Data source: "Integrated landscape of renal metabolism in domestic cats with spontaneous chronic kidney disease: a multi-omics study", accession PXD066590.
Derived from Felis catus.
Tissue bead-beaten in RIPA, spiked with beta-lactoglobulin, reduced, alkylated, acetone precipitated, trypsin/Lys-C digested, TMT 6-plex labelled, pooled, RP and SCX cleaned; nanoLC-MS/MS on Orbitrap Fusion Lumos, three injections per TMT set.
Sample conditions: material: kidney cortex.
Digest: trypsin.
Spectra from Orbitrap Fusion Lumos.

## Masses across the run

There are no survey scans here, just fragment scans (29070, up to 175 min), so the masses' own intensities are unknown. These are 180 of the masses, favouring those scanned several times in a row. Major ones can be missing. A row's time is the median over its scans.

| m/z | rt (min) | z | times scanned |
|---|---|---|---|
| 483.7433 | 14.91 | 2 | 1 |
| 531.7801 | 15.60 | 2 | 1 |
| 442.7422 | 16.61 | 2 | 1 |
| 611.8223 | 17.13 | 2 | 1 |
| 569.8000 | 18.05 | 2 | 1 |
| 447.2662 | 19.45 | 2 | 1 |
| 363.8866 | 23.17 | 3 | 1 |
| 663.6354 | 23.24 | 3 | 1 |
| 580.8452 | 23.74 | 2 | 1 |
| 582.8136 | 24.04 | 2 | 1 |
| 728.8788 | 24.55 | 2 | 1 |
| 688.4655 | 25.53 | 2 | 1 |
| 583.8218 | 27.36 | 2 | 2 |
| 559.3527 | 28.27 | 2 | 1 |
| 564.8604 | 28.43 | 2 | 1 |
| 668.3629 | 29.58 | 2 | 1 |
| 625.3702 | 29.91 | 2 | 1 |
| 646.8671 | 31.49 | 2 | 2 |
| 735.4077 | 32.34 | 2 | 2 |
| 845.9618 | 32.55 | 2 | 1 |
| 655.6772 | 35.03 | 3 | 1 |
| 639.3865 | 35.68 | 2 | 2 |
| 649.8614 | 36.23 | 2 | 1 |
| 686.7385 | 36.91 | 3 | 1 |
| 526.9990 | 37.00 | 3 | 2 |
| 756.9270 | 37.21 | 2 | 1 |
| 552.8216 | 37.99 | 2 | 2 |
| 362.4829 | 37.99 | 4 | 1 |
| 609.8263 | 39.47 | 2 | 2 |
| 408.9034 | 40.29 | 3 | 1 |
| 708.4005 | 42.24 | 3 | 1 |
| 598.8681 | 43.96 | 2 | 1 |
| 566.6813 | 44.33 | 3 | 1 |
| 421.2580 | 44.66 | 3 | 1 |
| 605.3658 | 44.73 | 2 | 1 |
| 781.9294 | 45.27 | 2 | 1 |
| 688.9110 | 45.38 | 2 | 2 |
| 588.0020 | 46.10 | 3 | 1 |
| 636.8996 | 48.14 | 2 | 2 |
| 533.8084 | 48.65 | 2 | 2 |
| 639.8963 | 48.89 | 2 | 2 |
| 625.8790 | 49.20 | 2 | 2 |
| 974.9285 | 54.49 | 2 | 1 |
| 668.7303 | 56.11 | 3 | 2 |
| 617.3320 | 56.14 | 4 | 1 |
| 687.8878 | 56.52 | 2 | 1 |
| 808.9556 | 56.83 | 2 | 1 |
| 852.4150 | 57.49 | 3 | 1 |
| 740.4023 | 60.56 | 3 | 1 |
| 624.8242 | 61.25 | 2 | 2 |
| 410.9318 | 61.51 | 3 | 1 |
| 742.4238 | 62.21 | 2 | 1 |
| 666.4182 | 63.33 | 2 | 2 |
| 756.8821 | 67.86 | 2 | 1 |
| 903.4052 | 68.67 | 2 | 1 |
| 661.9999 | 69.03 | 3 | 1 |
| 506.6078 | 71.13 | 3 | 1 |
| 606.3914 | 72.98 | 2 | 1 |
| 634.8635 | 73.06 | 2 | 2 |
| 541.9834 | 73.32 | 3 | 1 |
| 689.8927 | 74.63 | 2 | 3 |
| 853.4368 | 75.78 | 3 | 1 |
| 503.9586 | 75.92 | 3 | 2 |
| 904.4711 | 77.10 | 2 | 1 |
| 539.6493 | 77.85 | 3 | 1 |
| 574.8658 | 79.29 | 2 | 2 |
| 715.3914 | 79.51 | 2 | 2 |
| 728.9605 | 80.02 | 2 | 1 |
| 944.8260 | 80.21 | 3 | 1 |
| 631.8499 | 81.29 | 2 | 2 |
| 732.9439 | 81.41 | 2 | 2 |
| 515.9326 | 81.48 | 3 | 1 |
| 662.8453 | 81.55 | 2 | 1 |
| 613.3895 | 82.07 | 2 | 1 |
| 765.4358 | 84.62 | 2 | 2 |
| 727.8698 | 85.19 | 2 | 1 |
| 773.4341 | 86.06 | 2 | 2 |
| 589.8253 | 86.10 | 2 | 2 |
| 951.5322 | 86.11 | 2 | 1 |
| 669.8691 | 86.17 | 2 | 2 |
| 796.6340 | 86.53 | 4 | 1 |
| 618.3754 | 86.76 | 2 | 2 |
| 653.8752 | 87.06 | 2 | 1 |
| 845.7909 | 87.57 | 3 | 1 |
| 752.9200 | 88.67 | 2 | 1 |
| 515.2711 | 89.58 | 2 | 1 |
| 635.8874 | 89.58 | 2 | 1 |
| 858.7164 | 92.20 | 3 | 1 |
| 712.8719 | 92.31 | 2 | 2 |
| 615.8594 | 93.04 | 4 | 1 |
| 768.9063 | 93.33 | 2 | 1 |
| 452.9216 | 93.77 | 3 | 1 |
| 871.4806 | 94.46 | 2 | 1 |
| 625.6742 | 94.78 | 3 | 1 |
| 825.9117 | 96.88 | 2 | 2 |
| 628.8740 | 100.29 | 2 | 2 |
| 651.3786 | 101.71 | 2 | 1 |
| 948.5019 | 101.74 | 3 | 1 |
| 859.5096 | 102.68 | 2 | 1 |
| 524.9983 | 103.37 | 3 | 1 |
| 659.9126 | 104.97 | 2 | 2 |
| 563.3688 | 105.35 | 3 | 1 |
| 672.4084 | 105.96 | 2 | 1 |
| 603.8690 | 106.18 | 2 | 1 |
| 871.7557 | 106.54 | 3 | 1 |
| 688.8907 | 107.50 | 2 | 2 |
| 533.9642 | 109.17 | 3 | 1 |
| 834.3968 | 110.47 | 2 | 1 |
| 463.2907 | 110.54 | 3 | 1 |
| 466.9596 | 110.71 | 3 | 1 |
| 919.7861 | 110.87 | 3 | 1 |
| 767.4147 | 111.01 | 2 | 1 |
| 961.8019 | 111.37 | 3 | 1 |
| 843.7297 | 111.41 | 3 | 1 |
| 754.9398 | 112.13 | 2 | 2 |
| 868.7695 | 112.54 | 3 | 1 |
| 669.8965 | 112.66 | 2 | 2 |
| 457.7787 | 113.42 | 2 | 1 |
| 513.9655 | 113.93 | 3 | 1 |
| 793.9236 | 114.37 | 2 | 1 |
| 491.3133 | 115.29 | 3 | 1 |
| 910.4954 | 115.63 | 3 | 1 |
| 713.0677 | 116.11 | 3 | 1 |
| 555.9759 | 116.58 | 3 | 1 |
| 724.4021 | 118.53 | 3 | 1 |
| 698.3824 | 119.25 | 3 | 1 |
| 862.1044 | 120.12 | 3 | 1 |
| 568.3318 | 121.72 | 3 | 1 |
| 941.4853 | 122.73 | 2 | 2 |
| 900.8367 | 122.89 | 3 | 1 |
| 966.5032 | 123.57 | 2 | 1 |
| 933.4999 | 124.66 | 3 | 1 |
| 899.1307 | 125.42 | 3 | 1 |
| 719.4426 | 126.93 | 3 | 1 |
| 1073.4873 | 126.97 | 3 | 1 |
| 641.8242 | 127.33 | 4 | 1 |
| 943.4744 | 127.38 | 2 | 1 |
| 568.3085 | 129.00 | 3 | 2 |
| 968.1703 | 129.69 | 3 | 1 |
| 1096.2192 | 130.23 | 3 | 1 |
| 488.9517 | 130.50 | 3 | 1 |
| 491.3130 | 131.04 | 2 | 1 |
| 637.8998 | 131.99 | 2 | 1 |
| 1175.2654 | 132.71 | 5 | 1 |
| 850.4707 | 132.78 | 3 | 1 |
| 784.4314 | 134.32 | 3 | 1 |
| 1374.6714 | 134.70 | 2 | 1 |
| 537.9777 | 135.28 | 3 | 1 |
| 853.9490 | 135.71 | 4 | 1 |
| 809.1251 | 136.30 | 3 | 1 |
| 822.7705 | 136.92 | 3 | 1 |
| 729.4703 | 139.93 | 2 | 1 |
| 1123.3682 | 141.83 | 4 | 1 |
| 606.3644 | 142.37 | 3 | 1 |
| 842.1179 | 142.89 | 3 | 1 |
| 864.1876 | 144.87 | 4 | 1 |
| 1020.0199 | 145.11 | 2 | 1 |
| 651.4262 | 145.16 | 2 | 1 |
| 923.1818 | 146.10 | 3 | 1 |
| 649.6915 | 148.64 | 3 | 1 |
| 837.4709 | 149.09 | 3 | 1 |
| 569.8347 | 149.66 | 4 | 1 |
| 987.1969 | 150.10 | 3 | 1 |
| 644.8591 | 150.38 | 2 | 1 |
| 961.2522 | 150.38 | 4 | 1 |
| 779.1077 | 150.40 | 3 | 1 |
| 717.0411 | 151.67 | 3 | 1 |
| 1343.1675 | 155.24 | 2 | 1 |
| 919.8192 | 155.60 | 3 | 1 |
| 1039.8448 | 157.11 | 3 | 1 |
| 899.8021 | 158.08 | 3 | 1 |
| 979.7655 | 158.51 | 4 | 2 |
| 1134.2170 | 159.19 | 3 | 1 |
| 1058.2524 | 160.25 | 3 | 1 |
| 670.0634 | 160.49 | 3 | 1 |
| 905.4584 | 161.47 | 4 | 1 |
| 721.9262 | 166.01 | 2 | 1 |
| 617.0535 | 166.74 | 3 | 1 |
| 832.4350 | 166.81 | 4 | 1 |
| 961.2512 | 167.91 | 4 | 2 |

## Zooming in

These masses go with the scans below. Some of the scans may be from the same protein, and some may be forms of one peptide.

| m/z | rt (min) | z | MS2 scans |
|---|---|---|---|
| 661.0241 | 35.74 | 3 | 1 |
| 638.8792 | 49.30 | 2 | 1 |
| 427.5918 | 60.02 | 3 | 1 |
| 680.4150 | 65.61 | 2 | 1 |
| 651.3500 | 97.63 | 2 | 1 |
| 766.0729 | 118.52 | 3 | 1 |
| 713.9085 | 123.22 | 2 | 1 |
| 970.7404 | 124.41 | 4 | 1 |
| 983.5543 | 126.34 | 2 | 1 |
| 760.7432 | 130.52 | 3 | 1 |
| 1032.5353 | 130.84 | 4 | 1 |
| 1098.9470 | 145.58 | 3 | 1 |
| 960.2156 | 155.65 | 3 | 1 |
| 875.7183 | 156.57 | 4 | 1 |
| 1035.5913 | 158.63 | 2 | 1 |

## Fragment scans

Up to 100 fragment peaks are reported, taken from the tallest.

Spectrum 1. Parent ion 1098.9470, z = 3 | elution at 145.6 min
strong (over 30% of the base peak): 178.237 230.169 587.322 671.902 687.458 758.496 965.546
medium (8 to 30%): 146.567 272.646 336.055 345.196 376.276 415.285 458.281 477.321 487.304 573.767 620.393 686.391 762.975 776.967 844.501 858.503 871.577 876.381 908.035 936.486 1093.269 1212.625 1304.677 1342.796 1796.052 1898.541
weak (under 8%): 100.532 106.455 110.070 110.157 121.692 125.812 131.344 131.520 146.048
Fragment ions: 376.276 y(1) +K(tmt), 477.321 y(2) +T, 687.458 y(4) +PL, 758.496 y(5) +A, 871.577 y(6) +L, 345.196 b(1) +(tmt)-D, 458.281 b(2) +I, 587.322 b(3) +E, 686.391 b(4) +V, 1342.796 b(8), 671.902 b(8)^2+, 776.967 b(10)^2+ +PI, 858.503 b(11)^2+ +Y, 908.035 b(12)^2+ +V, 965.546 b(13)^2+ +D, 1212.625 b(17)^2+, 1304.677 b(19)^2+ +LA, 1093.269 precursor-17^3+, 415.285 internal GK(tmt), 230.169 whole tag
Proposed peptide: (tmt)-DIEVLEGK(tmt)PIYVDC(cam)YGNLAPLTK(tmt) (99%)

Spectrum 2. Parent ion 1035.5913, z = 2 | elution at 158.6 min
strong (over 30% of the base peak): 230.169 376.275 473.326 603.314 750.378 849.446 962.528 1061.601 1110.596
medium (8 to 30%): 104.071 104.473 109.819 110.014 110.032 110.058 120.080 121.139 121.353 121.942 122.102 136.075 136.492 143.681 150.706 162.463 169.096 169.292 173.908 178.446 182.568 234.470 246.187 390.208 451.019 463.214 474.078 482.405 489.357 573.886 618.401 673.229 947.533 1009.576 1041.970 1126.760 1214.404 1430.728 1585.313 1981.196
Fragment ions: 376.275 y(1) +K(tmt), 489.357 y(2) +L, 618.401 y(3) +E, 1009.576 y(6) +LYD, 603.314 b(5), 750.378 b(6) +F, 849.446 b(7) +V, 962.528 b(8) +L, 1061.601 b(9) +V, 120.080 imm F, 136.075 imm Y, 230.169 whole tag
Proposed peptide: (tmt)-GMGGAFVLVLYDELK(tmt) (50%); or (tmt)-GMGGAFVLVLYDEIK(tmt) (50%)

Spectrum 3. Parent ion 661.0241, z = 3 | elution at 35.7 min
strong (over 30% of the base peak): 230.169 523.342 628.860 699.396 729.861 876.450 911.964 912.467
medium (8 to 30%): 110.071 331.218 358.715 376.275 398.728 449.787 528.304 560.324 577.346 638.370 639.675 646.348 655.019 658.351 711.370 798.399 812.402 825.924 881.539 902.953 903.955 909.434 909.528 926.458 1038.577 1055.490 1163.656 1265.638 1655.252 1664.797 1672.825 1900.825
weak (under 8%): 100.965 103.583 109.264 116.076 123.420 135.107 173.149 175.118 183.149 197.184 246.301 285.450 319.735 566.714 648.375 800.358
Fragment ions: 376.275 y(1) +K(tmt), 523.342 y(2) +F, 638.370 y(3) +D, 798.399 y(4) +C(cam), 926.458 y(5) +Q, 1265.638 y(8) +PLE, 711.370 y(9)^2+ +R, 825.924 y(11)^2+ +TQ, 331.218 b(1) +(tmt)-T, 560.324 b(3) +TQ, 358.715 b(4)^2+ +R, 528.304 b(7)^2+ +PLE, 729.861 b(10)^2+ +QC(cam)D, 909.434 y(5)-17, 699.396 b(4)-17, 398.728 b(5)-17^2+, 909.528 b(6)-17, 1038.577 b(7)-17, 655.019 precursor-18^3+, 230.169 whole tag
Proposed peptide: (tmt)-TTQRPLEQC(cam)DFK(tmt) (99%)

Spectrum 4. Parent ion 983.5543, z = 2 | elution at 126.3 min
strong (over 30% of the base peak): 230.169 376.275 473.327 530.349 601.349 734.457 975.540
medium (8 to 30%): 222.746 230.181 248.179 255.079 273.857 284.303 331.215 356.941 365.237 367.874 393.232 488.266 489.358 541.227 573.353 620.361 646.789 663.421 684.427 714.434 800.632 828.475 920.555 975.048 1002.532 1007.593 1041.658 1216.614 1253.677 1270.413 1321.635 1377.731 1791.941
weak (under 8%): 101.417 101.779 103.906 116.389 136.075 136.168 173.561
Fragment ions: 376.275 y(1) +K(tmt), 489.358 y(2) +L, 663.421 y(4) +SS, 734.457 y(5) +A, 920.555 y(7) +SV, 1007.593 y(8) +S, 488.266 b(3) +(tmt)-SGN, 601.349 b(4) +I, 714.434 b(5) +I, 828.475 b(6) +N, 573.353 a(4), 975.048 precursor-17^2+, 230.169 whole tag
Proposed peptide: (tmt)-SGNIINMSSVASSLK(tmt) (99%)

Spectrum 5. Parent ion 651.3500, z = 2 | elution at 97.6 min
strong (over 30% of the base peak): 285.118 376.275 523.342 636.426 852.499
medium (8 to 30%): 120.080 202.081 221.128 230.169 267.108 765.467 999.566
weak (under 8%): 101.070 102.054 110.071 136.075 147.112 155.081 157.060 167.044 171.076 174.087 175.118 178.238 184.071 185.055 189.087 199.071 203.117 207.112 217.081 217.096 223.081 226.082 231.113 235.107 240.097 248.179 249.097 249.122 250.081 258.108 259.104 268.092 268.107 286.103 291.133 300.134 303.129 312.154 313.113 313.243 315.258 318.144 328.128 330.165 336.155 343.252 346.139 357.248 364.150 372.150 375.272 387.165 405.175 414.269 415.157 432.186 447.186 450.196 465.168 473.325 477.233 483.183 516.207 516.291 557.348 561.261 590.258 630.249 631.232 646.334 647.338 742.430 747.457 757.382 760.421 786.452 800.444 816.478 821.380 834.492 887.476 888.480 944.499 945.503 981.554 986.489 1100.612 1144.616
Fragment ions: 376.275 y(1) +K(tmt), 523.342 y(2) +F, 636.426 y(3) +I, 765.467 y(4) +E, 852.499 y(5) +S, 999.566 y(6) +F, 1100.612 y(7) +T, 202.081 b(2) +NS, 303.129 b(3) +T, 450.196 b(4) +F, 747.457 y(4)-18, 834.492 y(5)-18, 981.554 y(6)-18, 184.071 b(2)-18, 185.055 b(2)-17, 285.118 b(3)-18, 286.103 b(3)-17, 432.186 b(4)-18, 174.087 a(2), 171.076 internal ST-18, 189.087 internal ST, 199.071 internal SE-18, 207.112 internal FS-28, 217.081 internal SE, 217.096 internal FS-18, 221.128 internal TF-28, 231.113 internal TF-18, 235.107 internal FS, 249.122 internal TF, 312.154 internal SEI-18, 318.144 internal STF-18, 330.165 internal SEI, 336.155 internal STF, 346.139 internal FSE-18, 364.150 internal FSE, 477.233 internal FSEI, 102.054 imm E, 120.080 imm F, 230.169 whole tag
Proposed peptide: NSTFSEIFK(tmt) (99%)

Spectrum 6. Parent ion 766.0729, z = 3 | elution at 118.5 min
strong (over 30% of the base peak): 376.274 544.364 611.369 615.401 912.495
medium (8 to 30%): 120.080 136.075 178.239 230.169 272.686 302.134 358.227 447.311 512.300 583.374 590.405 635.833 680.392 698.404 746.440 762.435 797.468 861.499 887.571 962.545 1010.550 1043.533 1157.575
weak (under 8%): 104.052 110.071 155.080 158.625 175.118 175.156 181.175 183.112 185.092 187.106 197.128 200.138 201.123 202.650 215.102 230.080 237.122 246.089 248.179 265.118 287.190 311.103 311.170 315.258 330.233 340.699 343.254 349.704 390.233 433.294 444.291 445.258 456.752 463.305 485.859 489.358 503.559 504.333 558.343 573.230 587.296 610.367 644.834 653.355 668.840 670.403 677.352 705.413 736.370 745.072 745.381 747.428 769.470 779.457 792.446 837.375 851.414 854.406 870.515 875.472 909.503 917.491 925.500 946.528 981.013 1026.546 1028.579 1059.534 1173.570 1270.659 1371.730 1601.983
Fragment ions: 376.274 y(1) +K(tmt), 447.311 y(2) +A, 544.364 y(3) +P, 272.686 y(3)^2+, 615.401 y(4) +A, 762.435 y(5) +M(ox), 925.500 y(6) +Y, 1026.546 y(7) +T, 287.190 b(1) +(tmt)-G, 358.227 b(2) +A, 512.300 b(4) +PG, 611.369 b(5) +V, 698.404 b(6) +S, 797.468 b(7) +V, 912.495 b(8) +D, 1043.533 b(9) +M, 1157.575 b(10) +N, 1270.659 b(11) +I, 861.499 y(6)-64, 962.545 y(7)-64, 680.392 b(6)-18, 779.457 b(7)-18, 330.233 a(2), 583.374 a(5), 670.403 a(6), 769.470 a(7), 155.080 internal PG, 187.106 internal VS, 215.102 internal VD, 237.122 internal TY-28, 246.089 internal MN, 265.118 internal TY, 302.134 internal SVD, 311.103 internal YM(ox), 104.052 imm M, 136.075 imm Y, 230.169 whole tag
Proposed peptide: (tmt)-GAPGVSVDMNITYM(ox)APAK(tmt) (99%)

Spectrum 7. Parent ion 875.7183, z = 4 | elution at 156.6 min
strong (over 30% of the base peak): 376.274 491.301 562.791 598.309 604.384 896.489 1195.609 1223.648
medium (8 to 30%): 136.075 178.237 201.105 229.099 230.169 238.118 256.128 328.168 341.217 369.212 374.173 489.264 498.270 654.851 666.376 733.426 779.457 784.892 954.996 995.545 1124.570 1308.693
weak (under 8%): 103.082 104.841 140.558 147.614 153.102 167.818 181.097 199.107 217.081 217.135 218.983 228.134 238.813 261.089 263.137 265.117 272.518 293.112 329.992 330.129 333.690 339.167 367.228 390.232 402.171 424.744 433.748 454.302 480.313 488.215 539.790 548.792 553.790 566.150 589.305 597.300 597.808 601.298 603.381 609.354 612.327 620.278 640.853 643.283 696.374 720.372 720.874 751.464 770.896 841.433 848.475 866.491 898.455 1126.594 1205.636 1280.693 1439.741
Fragment ions: 376.274 y(1) +K(tmt), 491.301 y(2) +D, 604.384 y(3) +L, 733.426 y(4) +E, 896.489 y(5) +Y, 1126.594 y(7) +MV, 1223.648 y(8) +P, 612.327 y(8)^2+, 367.228 b(1) +(tmt)-H, 480.313 b(2) +L, 609.354 b(3) +E, 666.376 b(4) +G, 333.690 b(4)^2+, 779.457 b(5) +L, 390.232 b(5)^2+, 866.491 b(6) +S, 433.748 b(6)^2+, 498.270 b(7)^2+ +E, 1124.570 b(8) +E, 562.791 b(8)^2+, 1195.609 b(9) +A, 598.309 b(9)^2+, 1308.693 b(10) +I, 654.851 b(10)^2+, 1439.741 b(11) +M, 720.372 b(11)^2+, 784.892 b(12)^2+ +E, 841.433 b(13)^2+ +L, 898.455 b(14)^2+ +N, 954.996 b(15)^2+ +L, 1205.636 y(8)-18, 848.475 b(6)-18, 424.744 b(6)-18^2+, 489.264 b(7)-18^2+, 553.790 b(8)-18^2+, 589.305 b(9)-18^2+, 751.464 a(5), 1280.693 a(10), 181.097 internal PT-18, 199.107 internal PT, 201.105 internal PM-28, 217.081 internal SE, 228.134 internal LN, 229.099 internal PM, 238.118 internal PTG-18, 256.128 internal PTG, 261.089 internal ME, 263.137 internal VY, 265.117 internal YE-28, 293.112 internal YE, 328.168 internal PMV, 330.129 internal EEA, 341.217 internal LNL, 369.212 internal LPTG, 374.173 internal IME, 488.215 internal MELN, 597.300 internal PTGIPM, 136.075 imm Y, 230.169 whole tag, 720.874 b(11)^2+ M+1
Proposed peptide: (tmt)-HLEGLSEEAIMELNLPTGIPMVYELDK(tmt) (99%)

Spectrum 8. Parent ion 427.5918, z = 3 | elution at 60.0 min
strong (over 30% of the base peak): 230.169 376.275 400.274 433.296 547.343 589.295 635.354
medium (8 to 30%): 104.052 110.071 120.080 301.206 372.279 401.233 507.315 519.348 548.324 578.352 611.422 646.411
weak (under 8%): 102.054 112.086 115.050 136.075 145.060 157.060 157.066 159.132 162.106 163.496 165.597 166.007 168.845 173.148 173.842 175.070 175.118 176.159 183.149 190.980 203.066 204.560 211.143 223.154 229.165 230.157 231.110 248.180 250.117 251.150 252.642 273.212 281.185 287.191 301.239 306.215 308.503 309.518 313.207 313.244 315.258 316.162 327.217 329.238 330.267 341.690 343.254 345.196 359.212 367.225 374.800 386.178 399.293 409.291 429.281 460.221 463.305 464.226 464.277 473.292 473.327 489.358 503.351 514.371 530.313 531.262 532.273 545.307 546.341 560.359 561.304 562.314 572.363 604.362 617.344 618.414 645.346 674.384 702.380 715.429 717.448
Fragment ions: 376.275 y(1) +K(tmt), 433.296 y(2) +G, 548.324 y(3) +D, 635.354 y(4) +S, 301.206 b(1) +(tmt)-A, 400.274 b(2) +V, 547.343 b(3) +F, 646.411 b(4) +V, 530.313 y(3)-18, 617.344 y(4)-18, 715.429 b(5)-18, 273.212 a(1), 372.279 a(2), 519.348 a(3), 618.414 a(4), 175.070 internal SD-28, 203.066 internal SD, 120.080 imm F, 230.169 whole tag
Proposed peptide: (tmt)-AVFVSDGK(tmt) (99%)

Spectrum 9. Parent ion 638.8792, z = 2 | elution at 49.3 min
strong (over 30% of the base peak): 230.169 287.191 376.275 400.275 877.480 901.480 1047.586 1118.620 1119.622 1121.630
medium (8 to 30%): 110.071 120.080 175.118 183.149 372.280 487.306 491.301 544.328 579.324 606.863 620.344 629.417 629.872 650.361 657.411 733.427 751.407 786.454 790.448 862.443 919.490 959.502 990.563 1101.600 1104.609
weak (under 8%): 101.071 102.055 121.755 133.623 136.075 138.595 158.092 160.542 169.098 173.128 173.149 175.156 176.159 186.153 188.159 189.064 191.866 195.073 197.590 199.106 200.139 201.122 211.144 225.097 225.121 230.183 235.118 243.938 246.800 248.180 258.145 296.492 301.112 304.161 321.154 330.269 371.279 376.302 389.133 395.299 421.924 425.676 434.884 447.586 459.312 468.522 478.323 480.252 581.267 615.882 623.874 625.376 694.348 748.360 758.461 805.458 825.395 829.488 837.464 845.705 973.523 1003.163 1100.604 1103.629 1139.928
Fragment ions: 376.275 y(1) +K(tmt), 491.301 y(2) +D, 620.344 y(3) +E, 733.427 y(4) +I, 790.448 y(5) +G, 877.480 y(6) +S, 990.563 y(7) +I, 287.191 b(1) +(tmt)-G, 400.275 b(2) +I, 487.306 b(3) +S, 544.328 b(4) +G, 657.411 b(5) +I, 786.454 b(6) +E, 901.480 b(7) +D, 372.280 a(2), 459.312 a(3), 629.417 a(5), 758.461 a(6), 629.872 precursor-18^2+, 258.145 internal ISG, 102.055 imm E, 230.169 whole tag
Proposed peptide: (tmt)-GISGIEDK(tmt) (99%)

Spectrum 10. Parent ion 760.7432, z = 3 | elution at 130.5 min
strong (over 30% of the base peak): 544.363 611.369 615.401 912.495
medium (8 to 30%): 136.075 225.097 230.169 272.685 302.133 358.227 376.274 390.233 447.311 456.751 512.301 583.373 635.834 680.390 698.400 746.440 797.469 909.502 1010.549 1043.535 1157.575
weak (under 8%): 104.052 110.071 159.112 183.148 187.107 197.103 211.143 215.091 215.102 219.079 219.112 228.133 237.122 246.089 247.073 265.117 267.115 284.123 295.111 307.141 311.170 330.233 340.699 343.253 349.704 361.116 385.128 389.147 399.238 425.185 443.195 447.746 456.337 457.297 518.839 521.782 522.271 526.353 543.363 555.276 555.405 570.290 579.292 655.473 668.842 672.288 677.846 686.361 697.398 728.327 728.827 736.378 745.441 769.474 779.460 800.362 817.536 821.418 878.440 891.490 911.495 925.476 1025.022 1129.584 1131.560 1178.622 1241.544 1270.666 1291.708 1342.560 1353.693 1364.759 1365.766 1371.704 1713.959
Against scan 6, the neutral mass is about 15.99 Da lighter. Recurring here: scan 6's b(9), b(10), b(11), y(1), y(2), y(3), y(3)^2+ and y(4). Shifted by that mass: scan 6's y(5) to 746.440, y(6) to 909.502, y(7) to 1010.549.
Fragment ions: 376.274 y(1) +K(tmt), 447.311 y(2) +A, 544.363 y(3) +P, 272.685 y(3)^2+, 615.401 y(4) +A, 746.440 y(5) +M, 909.502 y(6) +Y, 1010.549 y(7) +T, 358.227 b(2) +(tmt)-GA, 512.301 b(4) +PG, 611.369 b(5) +V, 698.400 b(6) +S, 797.469 b(7) +V, 912.495 b(8) +D, 1043.535 b(9) +M, 1157.575 b(10) +N, 1270.666 b(11) +I, 1371.704 b(12) +T, 526.353 y(3)-18, 680.390 b(6)-18, 779.460 b(7)-18, 1353.693 b(12)-18, 330.233 a(2), 583.373 a(5), 769.474 a(7), 1129.584 a(10), 159.112 internal VS-28, 187.107 internal VS, 215.102 internal VD, 219.079 internal DM-28, 228.133 internal NI, 237.122 internal TY-28, 246.089 internal MN, 247.073 internal DM, 265.117 internal TY, 267.115 internal YM-28, 284.123 internal SVD-18, 295.111 internal YM, 302.133 internal SVD, 361.116 internal DMN, 555.276 internal PGVSVD, 104.052 imm M, 136.075 imm Y, 230.169 whole tag
Proposed peptide: (tmt)-GAPGVSVDMNITYMAPAK(tmt) (99%)

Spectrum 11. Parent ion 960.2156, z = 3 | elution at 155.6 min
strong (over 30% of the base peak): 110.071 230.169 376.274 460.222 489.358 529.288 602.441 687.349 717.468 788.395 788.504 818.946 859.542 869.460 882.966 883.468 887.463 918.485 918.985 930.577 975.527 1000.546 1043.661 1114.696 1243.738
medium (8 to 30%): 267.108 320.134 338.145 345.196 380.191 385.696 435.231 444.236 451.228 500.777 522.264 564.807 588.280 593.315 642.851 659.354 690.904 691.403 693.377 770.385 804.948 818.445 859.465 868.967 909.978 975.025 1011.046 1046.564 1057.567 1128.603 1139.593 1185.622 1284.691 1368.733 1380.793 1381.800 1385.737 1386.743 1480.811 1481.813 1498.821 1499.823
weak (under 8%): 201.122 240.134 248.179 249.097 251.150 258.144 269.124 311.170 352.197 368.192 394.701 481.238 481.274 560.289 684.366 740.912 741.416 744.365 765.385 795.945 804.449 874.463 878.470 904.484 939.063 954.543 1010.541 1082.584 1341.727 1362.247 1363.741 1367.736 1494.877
Fragment ions: 376.274 y(1) +K(tmt), 489.358 y(2) +L, 602.441 y(3) +L, 717.468 y(4) +D, 788.504 y(5) +A, 859.542 y(6) +A, 930.577 y(7) +A, 1043.661 y(8) +L, 1114.696 y(9) +A, 1243.738 y(10) +E, 1380.793 y(11) +H, 690.904 y(11)^2+, 345.196 b(1) +(tmt)-D, 460.222 b(2) +D, 588.280 b(3) +Q, 687.349 b(4) +V, 788.395 b(5) +T, 887.463 b(6) +V, 1000.546 b(7) +I, 1057.567 b(8) +G, 1128.603 b(9) +A, 1185.622 b(10) +G, 1284.691 b(11) +V, 1385.737 b(12) +T, 1498.821 b(13) +L, 818.445 b(14)^2+ +H, 882.966 b(15)^2+ +E, 918.485 b(16)^2+ +A, 975.025 b(17)^2+ +L, 1010.541 b(18)^2+ +A, 770.385 b(5)-18, 869.460 b(6)-18, 1367.736 b(12)-18, 1480.811 b(13)-18, 909.978 b(16)-17^2+, 560.289 a(3), 659.354 a(4), 859.465 a(6), 954.543 precursor-17^3+, 201.122 internal VT, 240.134 internal GVT-18, 249.097 internal HE-18, 251.150 internal LH, 258.144 internal GVT, 267.108 internal HE, 320.134 internal HEA-18, 338.145 internal HEA, 352.197 internal TLH, 380.191 internal LHE, 451.228 internal LHEA, 481.238 internal TLHE, 110.071 imm H, 230.169 whole tag, 691.403 y(11)^2+ M+1, 818.946 b(14)^2+ M+1, 883.468 b(15)^2+ M+1, 918.985 b(16)^2+ M+1, 1381.800 y(11) M+1, 1386.743 b(12) M+1, 1481.813 b(13)-18 M+1, 1499.823 b(13) M+1
Proposed peptide: (tmt)-DDQVTVIGAGVTLHEALAAADLLK(tmt) (99%)

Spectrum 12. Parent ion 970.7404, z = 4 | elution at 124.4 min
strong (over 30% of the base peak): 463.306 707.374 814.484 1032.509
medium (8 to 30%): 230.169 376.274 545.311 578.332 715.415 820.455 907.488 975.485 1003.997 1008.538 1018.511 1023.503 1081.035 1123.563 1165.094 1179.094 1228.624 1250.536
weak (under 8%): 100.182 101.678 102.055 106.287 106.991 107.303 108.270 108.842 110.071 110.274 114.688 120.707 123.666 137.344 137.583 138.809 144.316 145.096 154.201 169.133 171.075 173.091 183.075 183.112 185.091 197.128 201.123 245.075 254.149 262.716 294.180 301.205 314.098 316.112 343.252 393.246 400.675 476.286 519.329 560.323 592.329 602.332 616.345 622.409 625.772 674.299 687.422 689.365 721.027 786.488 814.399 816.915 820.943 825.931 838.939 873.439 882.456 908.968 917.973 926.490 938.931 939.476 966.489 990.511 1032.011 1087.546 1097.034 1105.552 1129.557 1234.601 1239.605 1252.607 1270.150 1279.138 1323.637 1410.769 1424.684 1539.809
Fragment ions: 376.274 y(1) +K(tmt), 463.306 y(2) +S, 578.332 y(3) +D, 707.374 y(4) +E, 820.455 y(5) +L, 907.488 y(6) +S, 1008.538 y(7) +T, 1123.563 y(8) +D, 1252.607 y(9) +E, 1323.637 y(10) +A, 1424.684 y(11) +T, 908.968 y(15)^2+, 1023.503 y(18)^2+ +DGG, 343.252 b(1) +(tmt)-L, 545.311 b(3) +SD, 602.332 b(4) +G, 715.415 b(5) +L, 814.484 b(6) +V, 1410.769 b(12), 1539.809 b(13) +E, 838.939 b(14)^2+ +H, 882.456 b(15)^2+ +S, 917.973 b(16)^2+ +A, 975.485 b(17)^2+ +D, 1003.997 b(18)^2+ +G, 1032.509 b(19)^2+ +G, 1081.035 b(20)^2+ +P, 1129.557 b(21)^2+ +P, 1179.094 b(22)^2+ +V, 1228.624 b(23)^2+ +V, 560.323 y(3)-18, 689.365 y(4)-18, 1105.552 y(8)-18, 1234.601 y(9)-18, 1270.150 b(24)-18^2+, 687.422 a(5), 786.488 a(6), 966.489 precursor-17^4+, 145.096 internal TA-28, 169.133 internal VP-28, 173.091 internal TA, 183.112 internal VT-18, 185.091 internal PS, 197.128 internal VP, 201.123 internal VT, 245.075 internal ED, 294.180 internal PPV, 316.112 internal AED, 393.246 internal PPVV, 102.055 imm E, 110.071 imm H, 230.169 whole tag
Proposed peptide: (tmt)-LSDGLVPSQGNIEHSADGGPPVVTAEDTSLEDSK(tmt) (99%)

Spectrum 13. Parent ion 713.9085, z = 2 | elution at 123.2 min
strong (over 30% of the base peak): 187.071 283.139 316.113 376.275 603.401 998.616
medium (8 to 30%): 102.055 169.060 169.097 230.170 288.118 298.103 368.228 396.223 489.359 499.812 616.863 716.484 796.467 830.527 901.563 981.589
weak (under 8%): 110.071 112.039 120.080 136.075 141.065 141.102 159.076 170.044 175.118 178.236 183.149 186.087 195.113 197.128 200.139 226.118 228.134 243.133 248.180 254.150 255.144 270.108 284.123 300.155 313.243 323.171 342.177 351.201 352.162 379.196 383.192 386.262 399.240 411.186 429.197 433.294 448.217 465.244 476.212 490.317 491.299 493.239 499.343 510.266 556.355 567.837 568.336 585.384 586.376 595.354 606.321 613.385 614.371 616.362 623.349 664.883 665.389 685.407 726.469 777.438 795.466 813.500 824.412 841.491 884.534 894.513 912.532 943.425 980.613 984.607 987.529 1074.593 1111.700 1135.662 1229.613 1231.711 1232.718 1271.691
Fragment ions: 376.275 y(1) +K(tmt), 489.359 y(2) +I, 603.401 y(3) +N, 716.484 y(4) +I, 830.527 y(5) +N, 901.563 y(6) +A, 998.616 y(7) +P, 499.812 y(7)^2+, 1111.700 y(8) +L, 556.355 y(8)^2+, 187.071 b(2) +(ac)-SG, 316.113 b(3) +E, 429.197 b(4) +L, 824.412 b(8), 586.376 y(3)-17, 813.500 y(5)-17, 884.534 y(6)-17, 981.589 y(7)-17, 491.299 y(7)-17^2+, 169.060 b(2)-18, 298.103 b(3)-18, 411.186 b(4)-18, 102.055 a(1), 159.076 a(2), 288.118 a(3), 141.102 internal PA-28, 169.097 internal PA, 186.087 internal AN, 200.139 internal NI-28, 228.134 internal NI, 243.133 internal EL, 283.139 internal PAN, 300.155 internal GEL, 342.177 internal NIN, 396.223 internal LPAN, 510.266 internal PANIN, 623.349 internal PANINI, 230.170 whole tag
Proposed peptide: (ac)-SGELPANINIK(tmt) (99%)

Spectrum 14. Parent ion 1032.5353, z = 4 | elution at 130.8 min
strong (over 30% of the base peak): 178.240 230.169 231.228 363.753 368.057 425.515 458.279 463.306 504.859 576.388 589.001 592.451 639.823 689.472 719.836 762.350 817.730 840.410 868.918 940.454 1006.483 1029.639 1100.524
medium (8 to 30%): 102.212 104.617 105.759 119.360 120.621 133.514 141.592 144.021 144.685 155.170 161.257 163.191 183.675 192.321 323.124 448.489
Fragment ions: 463.306 y(2) +SK(tmt), 576.388 y(3) +I, 689.472 y(4) +L, 639.823 b(7)^2+, 719.836 b(8)^2+ +C(cam), 840.410 b(10)^2+ +LQ, 868.918 b(11)^2+ +G, 1006.483 b(13)^2+ +FQ, 230.169 whole tag
Proposed peptide: (tmt)-K(tmt)EAESC(cam)DC(cam)LQGFQLTHSLGGGTGSGMGTLLISK(tmt) (90%)

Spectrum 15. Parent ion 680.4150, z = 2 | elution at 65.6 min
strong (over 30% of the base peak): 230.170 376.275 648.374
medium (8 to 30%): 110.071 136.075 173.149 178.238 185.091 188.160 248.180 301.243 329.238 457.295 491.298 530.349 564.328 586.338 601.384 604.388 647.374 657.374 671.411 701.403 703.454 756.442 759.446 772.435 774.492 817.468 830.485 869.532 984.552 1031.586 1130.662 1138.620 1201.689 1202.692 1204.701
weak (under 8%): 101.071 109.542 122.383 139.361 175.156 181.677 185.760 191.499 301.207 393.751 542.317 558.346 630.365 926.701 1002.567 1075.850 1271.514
Fragment ions: 376.275 y(1) +K(tmt), 491.298 y(2) +D, 604.388 y(3) +L, 703.454 y(4) +V, 774.492 y(5) +A, 1031.586 y(7) +QE, 329.238 b(1) +(tmt)-V, 457.295 b(2) +Q, 586.338 b(3) +E, 657.374 b(4) +A, 756.442 b(5) +V, 869.532 b(6) +L, 984.552 b(7) +D, 301.243 a(1), 558.346 a(3), 671.411 precursor-18^2+, 101.071 imm Q, 230.170 whole tag
Proposed peptide: (tmt)-VQEAVLDK(tmt) (99%)

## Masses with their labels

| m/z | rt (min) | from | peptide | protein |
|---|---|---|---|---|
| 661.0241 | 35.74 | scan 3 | (tmt)-TTQRPLEQC(cam)DFK(tmt) | CAMP |
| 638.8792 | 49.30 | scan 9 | (tmt)-GISGIEDK(tmt) | TKT |
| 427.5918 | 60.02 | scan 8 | (tmt)-AVFVSDGK(tmt) | CORO1A |
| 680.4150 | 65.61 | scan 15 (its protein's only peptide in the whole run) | (tmt)-VQEAVLDK(tmt) | GOLPH3 (rests on one peptide) |
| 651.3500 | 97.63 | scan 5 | NSTFSEIFK(tmt) | TKT |
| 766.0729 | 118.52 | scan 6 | (tmt)-GAPGVSVDMNITYM(ox)APAK(tmt) | ACOT13 |
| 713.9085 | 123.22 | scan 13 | (ac)-SGELPANINIK(tmt) | SFXN1 |
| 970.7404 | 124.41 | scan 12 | (tmt)-LSDGLVPSQGNIEHSADGGPPVVTAEDTSLEDSK(tmt) | ANK3 |
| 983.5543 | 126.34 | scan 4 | (tmt)-SGNIINMSSVASSLK(tmt) | BDH2 |
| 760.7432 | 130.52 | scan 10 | (tmt)-GAPGVSVDMNITYMAPAK(tmt) | ACOT13 |
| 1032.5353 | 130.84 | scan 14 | (tmt)-K(tmt)EAESC(cam)DC(cam)LQGFQLTHSLGGGTGSGMGTLLISK(tmt) | TUBB4B |
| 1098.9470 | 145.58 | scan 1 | (tmt)-DIEVLEGK(tmt)PIYVDC(cam)YGNLAPLTK(tmt) | ANK3 |
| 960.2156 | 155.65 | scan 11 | (tmt)-DDQVTVIGAGVTLHEALAAADLLK(tmt) | TKT |
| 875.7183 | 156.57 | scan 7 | (tmt)-HLEGLSEEAIMELNLPTGIPMVYELDK(tmt) | PGAM1 |
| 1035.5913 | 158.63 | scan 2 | (tmt)-GMGGAFVLVLYDELK(tmt) (I or L uncertain) | ADP/ATP translocase (A0ABI7VVB3) |

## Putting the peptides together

- Scans 1 and 12: 2 peptides of Ankyrin 3 (ANK3, A0ABI7YVL6). These scans cover residues 1355-1377 and 1638-1671 of its 1877 residues.
- Scans 5, 9 and 11: 3 peptides of Transketolase (TKT, A0ABI7YVR3). These scans cover residues 310-317, 407-415 and 563-586 of its 686 residues.